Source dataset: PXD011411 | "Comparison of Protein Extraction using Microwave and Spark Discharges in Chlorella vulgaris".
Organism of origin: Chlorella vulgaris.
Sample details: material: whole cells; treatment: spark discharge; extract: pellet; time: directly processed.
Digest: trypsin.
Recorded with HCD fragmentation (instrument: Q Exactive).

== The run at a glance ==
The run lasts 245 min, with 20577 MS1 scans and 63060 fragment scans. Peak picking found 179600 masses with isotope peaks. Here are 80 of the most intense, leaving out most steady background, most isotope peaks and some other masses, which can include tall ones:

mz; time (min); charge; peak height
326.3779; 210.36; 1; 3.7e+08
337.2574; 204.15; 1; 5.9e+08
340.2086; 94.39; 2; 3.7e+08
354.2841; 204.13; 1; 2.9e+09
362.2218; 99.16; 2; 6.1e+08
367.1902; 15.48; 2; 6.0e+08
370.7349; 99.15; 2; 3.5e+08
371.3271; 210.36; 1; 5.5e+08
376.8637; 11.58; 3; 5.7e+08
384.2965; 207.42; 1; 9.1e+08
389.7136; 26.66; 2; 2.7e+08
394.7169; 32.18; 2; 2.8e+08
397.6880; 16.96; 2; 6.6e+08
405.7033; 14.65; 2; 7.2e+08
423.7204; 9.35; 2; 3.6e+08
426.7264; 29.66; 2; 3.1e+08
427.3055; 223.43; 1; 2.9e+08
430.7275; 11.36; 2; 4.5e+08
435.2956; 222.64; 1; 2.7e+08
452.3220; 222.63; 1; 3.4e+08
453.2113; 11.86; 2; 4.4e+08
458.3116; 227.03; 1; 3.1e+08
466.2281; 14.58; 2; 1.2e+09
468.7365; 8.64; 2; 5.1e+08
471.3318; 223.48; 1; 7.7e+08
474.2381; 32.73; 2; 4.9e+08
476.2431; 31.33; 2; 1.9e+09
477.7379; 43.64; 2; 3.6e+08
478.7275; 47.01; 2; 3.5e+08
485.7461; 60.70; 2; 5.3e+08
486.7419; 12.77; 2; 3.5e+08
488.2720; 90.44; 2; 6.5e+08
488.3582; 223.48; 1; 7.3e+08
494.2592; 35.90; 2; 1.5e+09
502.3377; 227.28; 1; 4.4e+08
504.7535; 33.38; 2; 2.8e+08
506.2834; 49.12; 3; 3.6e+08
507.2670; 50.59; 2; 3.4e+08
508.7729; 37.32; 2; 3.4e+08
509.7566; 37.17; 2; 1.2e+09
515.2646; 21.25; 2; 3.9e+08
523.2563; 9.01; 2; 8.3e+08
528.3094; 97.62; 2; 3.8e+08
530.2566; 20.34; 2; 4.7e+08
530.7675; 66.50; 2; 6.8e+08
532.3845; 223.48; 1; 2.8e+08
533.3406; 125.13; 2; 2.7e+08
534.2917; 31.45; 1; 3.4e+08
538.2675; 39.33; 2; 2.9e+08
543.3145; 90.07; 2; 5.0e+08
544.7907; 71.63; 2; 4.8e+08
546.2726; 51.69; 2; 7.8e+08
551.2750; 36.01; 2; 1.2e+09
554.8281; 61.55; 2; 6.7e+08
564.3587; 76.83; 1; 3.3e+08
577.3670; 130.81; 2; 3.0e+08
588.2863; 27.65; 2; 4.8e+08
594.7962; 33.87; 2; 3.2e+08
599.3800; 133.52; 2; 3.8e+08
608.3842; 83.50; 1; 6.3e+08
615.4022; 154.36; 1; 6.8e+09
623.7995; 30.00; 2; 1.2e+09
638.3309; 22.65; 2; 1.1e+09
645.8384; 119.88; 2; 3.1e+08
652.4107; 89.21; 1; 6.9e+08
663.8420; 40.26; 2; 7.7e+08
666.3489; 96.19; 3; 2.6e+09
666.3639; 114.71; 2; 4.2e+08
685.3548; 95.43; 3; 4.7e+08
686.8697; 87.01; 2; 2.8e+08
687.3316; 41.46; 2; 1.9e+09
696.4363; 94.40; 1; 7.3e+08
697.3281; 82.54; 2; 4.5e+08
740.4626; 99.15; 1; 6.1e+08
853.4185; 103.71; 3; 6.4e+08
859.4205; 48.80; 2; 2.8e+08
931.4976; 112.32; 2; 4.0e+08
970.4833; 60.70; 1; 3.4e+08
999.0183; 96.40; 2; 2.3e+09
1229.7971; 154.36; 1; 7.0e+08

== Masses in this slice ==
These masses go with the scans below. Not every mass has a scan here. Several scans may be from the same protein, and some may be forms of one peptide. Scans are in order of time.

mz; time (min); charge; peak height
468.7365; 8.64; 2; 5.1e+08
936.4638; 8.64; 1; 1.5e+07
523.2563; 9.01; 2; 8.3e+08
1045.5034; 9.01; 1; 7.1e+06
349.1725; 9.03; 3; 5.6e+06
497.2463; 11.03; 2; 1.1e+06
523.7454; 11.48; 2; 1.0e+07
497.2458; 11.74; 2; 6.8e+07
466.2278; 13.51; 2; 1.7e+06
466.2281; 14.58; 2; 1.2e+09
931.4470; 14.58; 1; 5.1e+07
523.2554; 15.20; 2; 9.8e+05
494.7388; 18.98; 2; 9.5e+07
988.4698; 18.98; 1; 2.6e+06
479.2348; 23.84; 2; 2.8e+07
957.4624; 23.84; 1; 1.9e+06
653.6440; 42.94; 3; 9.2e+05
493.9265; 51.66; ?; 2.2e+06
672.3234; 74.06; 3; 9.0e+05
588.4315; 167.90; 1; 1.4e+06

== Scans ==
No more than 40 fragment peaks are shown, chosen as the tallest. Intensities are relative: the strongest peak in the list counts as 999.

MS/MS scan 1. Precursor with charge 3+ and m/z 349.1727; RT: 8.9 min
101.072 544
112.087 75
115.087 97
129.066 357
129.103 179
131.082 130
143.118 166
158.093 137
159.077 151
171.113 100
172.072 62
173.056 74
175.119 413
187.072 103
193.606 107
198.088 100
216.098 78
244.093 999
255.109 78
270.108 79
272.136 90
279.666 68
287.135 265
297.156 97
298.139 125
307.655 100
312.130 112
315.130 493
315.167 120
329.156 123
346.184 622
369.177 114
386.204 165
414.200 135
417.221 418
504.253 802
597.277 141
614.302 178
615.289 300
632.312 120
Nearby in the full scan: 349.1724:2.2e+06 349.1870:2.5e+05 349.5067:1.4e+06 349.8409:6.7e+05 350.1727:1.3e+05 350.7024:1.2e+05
Leading candidate: AGDAVQSAGNR
Confidence: 99%
Competing matches: n/a
From: Antifreeze protein (D9Q98_007846, A0A9D4THN4)
Fragment ions:
ion	m/z
a2	101.072
immonium R-17	112.087
b2	129.066
int SA-28	131.082
int AV-28	143.118
y1-17	158.093
int SA	159.077
int AV	171.113
int GN	172.072
int GD	173.056
y1	175.119
int DA	187.072
a3	216.098
b3	244.093
y2-17	272.136
a4	287.135
int VQS-18	297.156
y6-18^2	307.655
b4	315.130
int VQS	315.167
y3-17	329.156
y3	346.184
a5	386.204
b5	414.200
y4	417.221
y5	504.253
y6-18	614.302
y6-17	615.289
y6	632.312

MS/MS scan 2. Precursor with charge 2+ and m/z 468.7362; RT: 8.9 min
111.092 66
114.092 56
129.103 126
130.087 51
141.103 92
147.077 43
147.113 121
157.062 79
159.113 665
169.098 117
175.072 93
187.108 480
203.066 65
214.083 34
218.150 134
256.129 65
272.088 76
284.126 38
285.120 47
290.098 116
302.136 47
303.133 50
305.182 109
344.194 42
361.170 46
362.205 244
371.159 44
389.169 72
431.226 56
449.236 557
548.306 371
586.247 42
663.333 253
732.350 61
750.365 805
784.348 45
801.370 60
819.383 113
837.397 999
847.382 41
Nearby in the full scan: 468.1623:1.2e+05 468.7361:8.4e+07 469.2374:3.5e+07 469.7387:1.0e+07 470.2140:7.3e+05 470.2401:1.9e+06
Leading candidate: VSSDVSGSAK
Confidence: 99%
Competing matches: n/a
From: Antifreeze protein (D9Q98_007846, A0A9D4THN4)
Fragment ions:
ion	m/z
y1-18	129.103
y1-17	130.087
int SS-28	147.077
y1	147.113
int SS-18	157.062
a2	159.113
b2-18	169.098
int SS	175.072
b2	187.108
int SD	203.066
y2	218.150
b3-18	256.129
int SSD-18	272.088
int SDV-18	284.126
int SSD	290.098
int SDV	302.136
int SGSA	303.133
y3	305.182
y4-18	344.194
a4	361.170
y4	362.205
b4-18	371.159
b4	389.169
y5-18	431.226
y5	449.236
y6	548.306
y7	663.333
y8-18	732.350
y8	750.365
y9-18	819.383
y9	837.397

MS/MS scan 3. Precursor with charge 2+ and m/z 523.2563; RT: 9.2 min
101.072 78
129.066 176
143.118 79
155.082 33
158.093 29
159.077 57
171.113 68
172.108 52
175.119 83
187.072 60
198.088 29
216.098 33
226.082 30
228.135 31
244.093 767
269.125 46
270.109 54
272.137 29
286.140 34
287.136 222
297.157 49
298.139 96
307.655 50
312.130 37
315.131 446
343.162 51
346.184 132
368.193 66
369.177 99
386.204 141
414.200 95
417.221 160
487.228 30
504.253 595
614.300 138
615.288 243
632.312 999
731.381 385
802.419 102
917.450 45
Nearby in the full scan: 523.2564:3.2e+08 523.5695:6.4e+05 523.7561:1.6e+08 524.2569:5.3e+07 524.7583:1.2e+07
The same neutral mass as scan 1, in a different charge state and at about the same time. Shared peaks include scan 1's b3, b4, b5, y1, y3, y4, y5 and y6.
Leading candidate: AGDAVQSAGNR
Confidence: 99%
Competing matches: n/a
From: Antifreeze protein (D9Q98_007846, A0A9D4THN4)
Fragment ions:
ion	m/z
a2	101.072
b2	129.066
int AV-28	143.118
y1-17	158.093
int SA	159.077
int AV	171.113
y1	175.119
int DA	187.072
a3	216.098
b3-18	226.082
int VQ	228.135
b3	244.093
y2-17	272.137
int DAV	286.140
a4	287.136
y6-18^2	307.655
b4	315.131
int GDAV	343.162
y3	346.184
a5	386.204
b5	414.200
y4	417.221
y5-17	487.228
y5	504.253
y6-18	614.300
y6-17	615.288
y6	632.312
y7	731.381
y8	802.419
y9	917.450

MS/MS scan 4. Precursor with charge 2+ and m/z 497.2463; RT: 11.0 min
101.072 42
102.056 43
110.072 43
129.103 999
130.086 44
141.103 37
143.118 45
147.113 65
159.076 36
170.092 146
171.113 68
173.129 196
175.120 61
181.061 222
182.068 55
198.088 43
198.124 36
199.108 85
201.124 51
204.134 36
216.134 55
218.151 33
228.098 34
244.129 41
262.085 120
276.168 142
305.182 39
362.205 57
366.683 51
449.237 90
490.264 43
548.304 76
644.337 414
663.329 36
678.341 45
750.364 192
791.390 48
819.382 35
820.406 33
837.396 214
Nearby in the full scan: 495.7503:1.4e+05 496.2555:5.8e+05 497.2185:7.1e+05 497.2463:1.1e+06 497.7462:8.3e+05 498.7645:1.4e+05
Relative to scan 2, this peptide measures about 57.02 Da heavier. Recurring here: scan 2's y2, y3, y4, y5, y6, y7, y8 and y9. Shifted by that mass: that scan's b2 to 244.129.
Leading candidate: [Carbamidomethyl]-VSSDVSGSAK
Confidence: 85%
Competing matches: something else - 15%
From: Antifreeze protein (D9Q98_007846, A0A9D4THN4)
Fragment ions:
ion	m/z
a1	129.103
y1-17	130.086
y1	147.113
int SA	159.076
y2-17	201.124
a2	216.134
y2	218.151
b2	244.129
y3	305.182
y4	362.205
y8-18^2	366.683
y5	449.237
y6	548.304
y7	663.329
y8	750.364
y9-18	819.382
y9	837.396

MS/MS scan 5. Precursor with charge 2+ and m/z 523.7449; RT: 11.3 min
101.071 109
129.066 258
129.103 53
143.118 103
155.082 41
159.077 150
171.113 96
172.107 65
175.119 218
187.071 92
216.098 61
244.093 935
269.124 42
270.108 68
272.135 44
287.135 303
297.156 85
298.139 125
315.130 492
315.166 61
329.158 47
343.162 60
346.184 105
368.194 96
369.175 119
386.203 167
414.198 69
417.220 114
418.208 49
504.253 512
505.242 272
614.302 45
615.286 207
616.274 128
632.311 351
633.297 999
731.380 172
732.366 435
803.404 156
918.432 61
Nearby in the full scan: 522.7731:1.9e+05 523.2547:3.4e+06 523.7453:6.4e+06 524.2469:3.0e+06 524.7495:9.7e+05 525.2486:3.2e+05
Relative to scan 3, the neutral mass is about 0.98 Da heavier. Recurring here: scan 3's b2, b3, b4, b5, y1, y3, y4 and y5. Shifted by that mass: scan 3's y6 to 633.297, y7 to 732.366, y8 to 803.404, y9 to 918.432.
Leading candidate: AGDAVQ[Deamidated]SAGNR
Confidence: 90%
Competing matches: n/a
From: Antifreeze protein (D9Q98_007846, A0A9D4THN4)
Fragment ions:
ion	m/z
a2	101.071
b2	129.066
int AV-28	143.118
int SA	159.077
int AV	171.113
y1	175.119
int DA	187.071
a3	216.098
b3	244.093
y2-17	272.135
a4	287.135
b4	315.130
y3-17	329.158
int GDAV	343.162
y3	346.184
a5	386.203
b5	414.198
y4	417.220
y5	504.253
y6-18	615.286
y6-17	616.274
y6	633.297
y7	732.366
y8	803.404
y9	918.432

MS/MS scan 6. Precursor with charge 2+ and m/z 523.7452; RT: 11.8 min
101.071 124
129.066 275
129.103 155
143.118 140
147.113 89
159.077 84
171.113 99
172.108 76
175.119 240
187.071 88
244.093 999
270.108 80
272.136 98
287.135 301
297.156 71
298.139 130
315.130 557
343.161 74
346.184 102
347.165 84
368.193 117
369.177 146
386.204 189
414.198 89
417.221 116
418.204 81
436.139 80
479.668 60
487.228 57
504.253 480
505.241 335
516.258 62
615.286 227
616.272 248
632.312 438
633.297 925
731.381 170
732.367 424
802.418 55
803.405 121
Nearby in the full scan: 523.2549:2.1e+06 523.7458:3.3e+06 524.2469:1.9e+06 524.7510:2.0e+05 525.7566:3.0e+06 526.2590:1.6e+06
Same precursor as scan 5. Recurring here: that scan's b5, y1, y3, y4, y5, y6, y7 and y8.
Leading candidate: AGDAVQ[Deamidated]SAGNR
Confidence: 65%
Competing matches: AGDAVQSAGN[Deamidated]R - 25%
From: Antifreeze protein (D9Q98_007846, A0A9D4THN4)
Fragment ions, assuming the first:
ion	m/z
a2	101.071
b2	129.066
int AV-28	143.118
int SA	159.077
int AV	171.113
y1	175.119
int DA	187.071
b3	244.093
y2-17	272.136
a4	287.135
b4	315.130
int GDAV	343.161
y3	346.184
a5	386.204
b5	414.198
y4	417.221
y5-17	487.228
y5	504.253
y6-18	615.286
y6-17	616.272
y6	633.297
y7	732.367
y8	803.405

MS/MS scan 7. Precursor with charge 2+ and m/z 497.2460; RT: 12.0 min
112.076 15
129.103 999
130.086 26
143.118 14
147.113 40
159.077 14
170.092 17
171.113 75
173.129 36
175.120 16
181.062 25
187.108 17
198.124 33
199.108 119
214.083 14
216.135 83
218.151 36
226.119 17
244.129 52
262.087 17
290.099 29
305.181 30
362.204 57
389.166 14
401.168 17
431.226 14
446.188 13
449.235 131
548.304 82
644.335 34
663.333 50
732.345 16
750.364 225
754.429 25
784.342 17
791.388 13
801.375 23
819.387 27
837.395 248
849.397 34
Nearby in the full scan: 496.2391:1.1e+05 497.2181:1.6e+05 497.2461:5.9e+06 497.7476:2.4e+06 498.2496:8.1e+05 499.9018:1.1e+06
Same precursor as scan 4. The peaks in common include scan 4's y2, y3, y4, y5, y6, y7, y8 and y9.
Leading candidate: [Carbamidomethyl]-VSSDVSGSAK
Confidence: 80%
Competing matches: something else - 20%
From: Antifreeze protein (D9Q98_007846, A0A9D4THN4), if the peptide is right
Fragment ions:
ion	m/z
a1	129.103
y1-17	130.086
y1	147.113
int SA	159.077
int VS	187.108
a2	216.135
y2	218.151
b2-18	226.119
b2	244.129
int SSD	290.099
y3	305.181
y4	362.204
int SSDV	389.166
y5-18	431.226
b4	446.188
y5	449.235
y6	548.304
y7	663.333
y8	750.364
y9-18	819.387
y9	837.395

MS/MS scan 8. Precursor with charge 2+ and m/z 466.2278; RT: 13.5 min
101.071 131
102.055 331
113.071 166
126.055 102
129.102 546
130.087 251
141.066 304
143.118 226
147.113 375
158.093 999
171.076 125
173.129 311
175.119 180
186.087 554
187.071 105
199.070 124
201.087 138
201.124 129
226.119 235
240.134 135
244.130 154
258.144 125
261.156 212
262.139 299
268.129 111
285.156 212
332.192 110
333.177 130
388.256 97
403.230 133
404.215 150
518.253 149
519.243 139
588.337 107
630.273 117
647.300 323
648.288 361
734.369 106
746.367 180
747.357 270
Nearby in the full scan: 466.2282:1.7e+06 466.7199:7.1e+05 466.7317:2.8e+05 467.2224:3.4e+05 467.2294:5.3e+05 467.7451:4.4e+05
Leading candidate: NAVEDAANK
Confidence: 99%
Competing matches: n/a
From: Antifreeze protein (D9Q98_007846, A0A9D4THN4)
Fragment ions:
ion	m/z
immonium E	102.055
y1-18	129.102
y1-17	130.087
y1	147.113
a2	158.093
b2	186.087
int DA	187.071
y2-17	244.130
y2	261.156
b3-17	268.129
b3	285.156
y3	332.192
y4	403.230
y5	518.253
y6-17	630.273
y6	647.300
y7	746.367

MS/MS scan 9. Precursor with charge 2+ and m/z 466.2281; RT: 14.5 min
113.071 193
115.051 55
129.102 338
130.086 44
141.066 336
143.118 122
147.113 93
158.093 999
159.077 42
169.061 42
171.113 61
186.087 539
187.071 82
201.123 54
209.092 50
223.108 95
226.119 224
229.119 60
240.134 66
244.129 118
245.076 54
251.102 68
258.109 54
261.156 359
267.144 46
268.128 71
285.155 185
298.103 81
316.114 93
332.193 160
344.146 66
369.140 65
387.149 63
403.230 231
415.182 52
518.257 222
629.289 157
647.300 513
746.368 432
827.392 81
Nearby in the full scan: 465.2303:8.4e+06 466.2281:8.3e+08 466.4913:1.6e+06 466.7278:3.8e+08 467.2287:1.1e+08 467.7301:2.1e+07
Same precursor as scan 8. Shared peaks include that scan's b3, y1, y2, y3, y4, y5, y6 and y7.
Leading candidate: NAVEDAANK
Confidence: 99%
Competing matches: n/a
From: Antifreeze protein (D9Q98_007846, A0A9D4THN4)
Fragment ions:
ion	m/z
y1-18	129.102
y1-17	130.086
int AV-28	143.118
y1	147.113
a2	158.093
int DA-28	159.077
b2-17	169.061
int AV	171.113
b2	186.087
int DA	187.071
int VE-28	201.123
int VE	229.119
y2-17	244.129
int ED	245.076
int DAA	258.109
y2	261.156
b3-18	267.144
b3-17	268.128
b3	285.155
int EDA-18	298.103
int EDA	316.114
y3	332.193
int VED	344.146
int EDAA	387.149
y4	403.230
int AVED	415.182
y5	518.257
y6-18	629.289
y6	647.300
y7	746.368

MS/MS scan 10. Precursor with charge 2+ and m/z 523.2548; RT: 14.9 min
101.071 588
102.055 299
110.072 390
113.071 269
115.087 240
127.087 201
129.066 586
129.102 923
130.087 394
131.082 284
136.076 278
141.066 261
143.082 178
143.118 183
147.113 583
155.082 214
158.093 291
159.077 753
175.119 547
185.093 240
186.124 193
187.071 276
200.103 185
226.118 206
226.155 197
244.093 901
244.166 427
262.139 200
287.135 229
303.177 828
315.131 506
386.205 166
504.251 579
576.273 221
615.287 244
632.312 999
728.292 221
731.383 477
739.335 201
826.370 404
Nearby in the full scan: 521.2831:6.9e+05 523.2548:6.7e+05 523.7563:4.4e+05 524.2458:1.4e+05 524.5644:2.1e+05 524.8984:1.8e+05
Same neutral mass as scan 1, at another charge, but 6 min later. Recurring here: that scan's b2, b3, b4, y1, y5 and y6.
Leading candidate: AGDAVQSAGNR
Confidence: 99%
Competing matches: n/a
From: Antifreeze protein (D9Q98_007846, A0A9D4THN4)
Fragment ions:
ion	m/z
a2	101.071
b2	129.066
y1-17	158.093
y1	175.119
b3	244.093
a4	287.135
b4	315.131
int AVQS	386.205
y5	504.251
y6-17	615.287
y6	632.312
y7	731.383
b9-18	739.335

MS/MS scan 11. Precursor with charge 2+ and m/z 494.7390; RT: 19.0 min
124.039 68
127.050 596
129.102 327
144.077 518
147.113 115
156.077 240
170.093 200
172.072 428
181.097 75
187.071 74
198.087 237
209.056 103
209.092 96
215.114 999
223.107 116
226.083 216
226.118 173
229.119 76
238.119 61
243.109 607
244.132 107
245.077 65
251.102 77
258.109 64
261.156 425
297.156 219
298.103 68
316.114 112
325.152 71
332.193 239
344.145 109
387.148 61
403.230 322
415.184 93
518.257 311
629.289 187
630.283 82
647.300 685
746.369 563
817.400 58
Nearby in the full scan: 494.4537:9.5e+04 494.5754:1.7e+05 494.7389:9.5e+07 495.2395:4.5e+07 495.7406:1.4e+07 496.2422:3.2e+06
Against scan 9, the neutral mass is about 57.02 Da heavier. Shared peaks include scan 9's y1, y2, y3, y4, y5, y6 and y7. Shifted by that mass: that scan's b2 to 243.109.
Leading candidate: [Carbamidomethyl]-NAVEDAANK
Confidence: 85%
Competing matches: something else - 15%
From: Antifreeze protein (D9Q98_007846, A0A9D4THN4)
Fragment ions:
ion	m/z
y1-18	129.102
a1	144.077
y1	147.113
b1	172.072
int DA	187.071
a2	215.114
b2-17	226.083
int VE	229.119
b2	243.109
y2-17	244.132
int ED	245.077
int DAA	258.109
y2	261.156
int EDA-18	298.103
int EDA	316.114
b3-17	325.152
y3	332.193
int VED	344.145
y4	403.230
int AVED	415.184
y5	518.257
y6-18	629.289
y6	647.300
y7	746.369
y8	817.400

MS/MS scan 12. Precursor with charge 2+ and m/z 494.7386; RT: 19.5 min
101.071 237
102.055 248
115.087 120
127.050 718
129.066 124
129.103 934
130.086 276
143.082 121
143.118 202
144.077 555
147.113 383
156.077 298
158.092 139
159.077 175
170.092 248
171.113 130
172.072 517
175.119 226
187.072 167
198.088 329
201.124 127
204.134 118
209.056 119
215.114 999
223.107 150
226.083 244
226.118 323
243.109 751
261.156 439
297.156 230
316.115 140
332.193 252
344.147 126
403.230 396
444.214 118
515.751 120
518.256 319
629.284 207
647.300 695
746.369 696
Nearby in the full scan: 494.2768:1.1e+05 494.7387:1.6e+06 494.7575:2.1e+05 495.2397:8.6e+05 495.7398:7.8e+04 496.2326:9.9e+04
The same precursor as scan 11. The peaks in common include that scan's b2, y1, y2, y3, y4, y5, y6 and y7.
Leading candidate: [Carbamidomethyl]-NAVEDAANK
Confidence: 85%
Competing matches: something else - 15%
From: Antifreeze protein (D9Q98_007846, A0A9D4THN4)
Fragment ions:
ion	m/z
immonium E	102.055
int AA-28	115.087
y1-18	129.103
y1-17	130.086
int AA	143.082
int AV-28	143.118
a1	144.077
y1	147.113
int DA-28	159.077
int AV	171.113
b1	172.072
int DA	187.072
a2	215.114
b2-17	226.083
b2	243.109
y2	261.156
int EDA	316.115
y3	332.193
int VED	344.147
y4	403.230
y5	518.256
y6-18	629.284
y6	647.300
y7	746.369

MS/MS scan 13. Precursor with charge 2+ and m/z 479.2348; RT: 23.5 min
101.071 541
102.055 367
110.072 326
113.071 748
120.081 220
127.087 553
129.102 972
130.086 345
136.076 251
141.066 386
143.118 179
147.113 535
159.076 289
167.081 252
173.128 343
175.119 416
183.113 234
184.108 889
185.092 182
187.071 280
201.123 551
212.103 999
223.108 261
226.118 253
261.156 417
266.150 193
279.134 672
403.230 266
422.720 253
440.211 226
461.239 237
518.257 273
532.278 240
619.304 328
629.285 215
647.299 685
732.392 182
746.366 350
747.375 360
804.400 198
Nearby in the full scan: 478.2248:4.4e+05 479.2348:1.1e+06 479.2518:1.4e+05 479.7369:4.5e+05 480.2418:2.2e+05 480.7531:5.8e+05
Compared with scan 9, this peptide measures about 26.01 Da heavier. The peaks in common include scan 9's y1, y2, y4, y5, y6 and y7. Moved by the same mass: that scan's b2 to 212.103.
Leading candidate: [Delta:H(2)C(2)]-NAVEDAANK
Confidence: 90%
Competing matches: n/a
From: Antifreeze protein (D9Q98_007846, A0A9D4THN4)
Fragment ions:
ion	m/z
immonium E	102.055
a1	113.071
y1-18	129.102
y1-17	130.086
b1	141.066
y1	147.113
int DA-28	159.076
a2	184.108
int DA	187.071
b2	212.103
y2	261.156
y4	403.230
b4	440.211
y5	518.257
y6-18	629.285
y6	647.299
y7	746.366

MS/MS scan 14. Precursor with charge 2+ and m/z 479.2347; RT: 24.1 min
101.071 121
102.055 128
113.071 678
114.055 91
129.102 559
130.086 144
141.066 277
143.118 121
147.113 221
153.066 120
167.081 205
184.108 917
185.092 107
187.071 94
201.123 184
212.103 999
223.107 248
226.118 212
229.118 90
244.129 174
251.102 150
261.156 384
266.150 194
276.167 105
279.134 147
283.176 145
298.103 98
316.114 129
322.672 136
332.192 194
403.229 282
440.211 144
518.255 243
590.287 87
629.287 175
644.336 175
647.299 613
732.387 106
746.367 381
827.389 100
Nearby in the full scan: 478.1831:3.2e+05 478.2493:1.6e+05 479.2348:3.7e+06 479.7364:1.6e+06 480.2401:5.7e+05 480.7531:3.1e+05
The same precursor as scan 13. Shared peaks include scan 13's b2, b4, y1, y2, y4, y5, y6 and y7.
Leading candidate: [Delta:H(2)C(2)]-NAVEDAANK
Confidence: 90%
Competing matches: n/a
From: Antifreeze protein (D9Q98_007846, A0A9D4THN4)
Fragment ions:
ion	m/z
immonium E	102.055
a1	113.071
y1-18	129.102
y1-17	130.086
b1	141.066
y1	147.113
a2	184.108
int DA	187.071
int VE-28	201.123
b2	212.103
int VE	229.118
y2-17	244.129
y2	261.156
a3	283.176
int EDA-18	298.103
int EDA	316.114
y3	332.192
y4	403.229
b4	440.211
y5	518.255
y6-18	629.287
y6	647.299
y7	746.367

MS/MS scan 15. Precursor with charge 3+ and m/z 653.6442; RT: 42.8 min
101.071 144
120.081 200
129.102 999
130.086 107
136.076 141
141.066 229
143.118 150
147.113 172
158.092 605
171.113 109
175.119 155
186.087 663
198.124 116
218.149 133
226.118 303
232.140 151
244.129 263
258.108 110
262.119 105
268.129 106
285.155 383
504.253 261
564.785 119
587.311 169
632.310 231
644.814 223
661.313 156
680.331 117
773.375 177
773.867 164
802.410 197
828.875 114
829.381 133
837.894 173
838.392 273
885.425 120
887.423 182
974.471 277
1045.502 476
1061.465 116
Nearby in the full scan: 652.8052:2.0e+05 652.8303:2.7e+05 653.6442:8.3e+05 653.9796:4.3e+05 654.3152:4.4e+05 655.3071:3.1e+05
Compared with scan 3, the neutral mass is about 913.41 Da heavier. Shared peaks include that scan's y1, y5, y6 and y8.
Leading candidate: NAVEDAAN[Deamidated]KAGDAVQSAGNR
Confidence: 98%
Competing matches: n/a
From: Antifreeze protein (D9Q98_007846, A0A9D4THN4)
Fragment ions:
ion	m/z
immonium Q	101.071
int AV-28	143.118
a2	158.092
int AV	171.113
y1	175.119
b2	186.087
int N[Deamidated]K	244.129
int DAA	258.108
b3-17	268.129
b3	285.155
y5	504.253
y12^2	587.311
y6	632.310
y13^2	644.814
y14^2	680.331
y16^2	773.375
y8	802.410
y17-18^2	828.875
y17-17^2	829.381
y17^2	837.894
y17^2 iso1	838.392
y18^2	887.423
y10	974.471
y11	1045.502

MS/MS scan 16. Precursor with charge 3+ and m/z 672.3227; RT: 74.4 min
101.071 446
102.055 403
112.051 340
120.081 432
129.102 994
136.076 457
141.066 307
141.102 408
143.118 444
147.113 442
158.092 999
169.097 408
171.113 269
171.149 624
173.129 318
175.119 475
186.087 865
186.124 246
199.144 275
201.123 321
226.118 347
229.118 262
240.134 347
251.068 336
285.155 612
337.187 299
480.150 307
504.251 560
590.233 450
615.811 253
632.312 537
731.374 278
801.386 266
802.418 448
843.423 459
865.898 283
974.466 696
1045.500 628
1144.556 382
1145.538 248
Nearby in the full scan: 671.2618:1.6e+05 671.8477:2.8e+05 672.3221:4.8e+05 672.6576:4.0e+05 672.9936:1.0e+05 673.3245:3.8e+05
Compared with scan 15, the neutral mass is about 56.04 Da heavier. Recurring here: scan 15's b2, b3, y1, y5, y6, y8, y10 and y11. Shifted by that mass, divided by the ion's charge: scan 15's y16^2 to 801.386, y17^2 to 865.898.
Leading candidate: NAVEDAANK[Carbamidomethyl]AGDAVQSAGNR
Confidence: 75%
Competing matches: NAVED[Carbamidomethyl]AANKAGDAVQSAGNR - 15%; something else - 10%
From: Antifreeze protein (D9Q98_007846, A0A9D4THN4)
Fragment ions, assuming the first:
ion	m/z
immonium Q	101.071
immonium E	102.055
a2	158.092
y1	175.119
b2	186.087
b3	285.155
y5	504.251
y12^2	615.811
y6	632.312
y7	731.374
y16^2	801.386
y8	802.418
y17^2	865.898
y10	974.466
y11	1045.500

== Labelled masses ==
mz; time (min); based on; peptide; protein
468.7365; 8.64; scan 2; VSSDVSGSAK; Antifreeze protein (A0A9D4THN4)
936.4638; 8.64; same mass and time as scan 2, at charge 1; VSSDVSGSAK; Antifreeze protein (A0A9D4THN4)
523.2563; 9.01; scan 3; AGDAVQSAGNR; Antifreeze protein (A0A9D4THN4)
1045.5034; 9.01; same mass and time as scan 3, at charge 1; AGDAVQSAGNR; Antifreeze protein (A0A9D4THN4)
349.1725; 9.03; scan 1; AGDAVQSAGNR; Antifreeze protein (A0A9D4THN4)
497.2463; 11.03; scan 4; [Carbamidomethyl]-VSSDVSGSAK; Antifreeze protein (A0A9D4THN4)
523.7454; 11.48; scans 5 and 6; AGDAVQ[Deamidated]SAGNR; Antifreeze protein (A0A9D4THN4)
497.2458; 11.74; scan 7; [Carbamidomethyl]-VSSDVSGSAK (uncertain); Antifreeze protein (A0A9D4THN4), if the peptide is right
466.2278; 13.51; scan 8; NAVEDAANK; Antifreeze protein (A0A9D4THN4)
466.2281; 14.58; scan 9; NAVEDAANK; Antifreeze protein (A0A9D4THN4)
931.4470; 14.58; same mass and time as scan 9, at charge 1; NAVEDAANK; Antifreeze protein (A0A9D4THN4)
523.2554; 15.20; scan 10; AGDAVQSAGNR; Antifreeze protein (A0A9D4THN4)
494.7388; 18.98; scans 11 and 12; [Carbamidomethyl]-NAVEDAANK; Antifreeze protein (A0A9D4THN4)
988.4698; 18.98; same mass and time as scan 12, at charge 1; [Carbamidomethyl]-NAVEDAANK; Antifreeze protein (A0A9D4THN4)
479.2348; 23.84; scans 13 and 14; [Delta:H(2)C(2)]-NAVEDAANK; Antifreeze protein (A0A9D4THN4)
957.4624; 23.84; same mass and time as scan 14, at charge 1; [Delta:H(2)C(2)]-NAVEDAANK; Antifreeze protein (A0A9D4THN4)
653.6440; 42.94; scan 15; NAVEDAAN[Deamidated]KAGDAVQSAGNR; Antifreeze protein (A0A9D4THN4)
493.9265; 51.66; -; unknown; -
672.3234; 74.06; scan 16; NAVEDAANK[Carbamidomethyl]AGDAVQSAGNR (site uncertain); Antifreeze protein (A0A9D4THN4)
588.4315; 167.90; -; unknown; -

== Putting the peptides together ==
- Scans 1, 2, 3, 4, 5, 6, 8, 9, 10, 11, 12, 13, 14, 15 and 16: 4 peptides of Antifreeze protein (D9Q98_007846, A0A9D4THN4). These scans cover residues 180-189 and 193-212 of its 276 residues. Scan 7 may belong here too.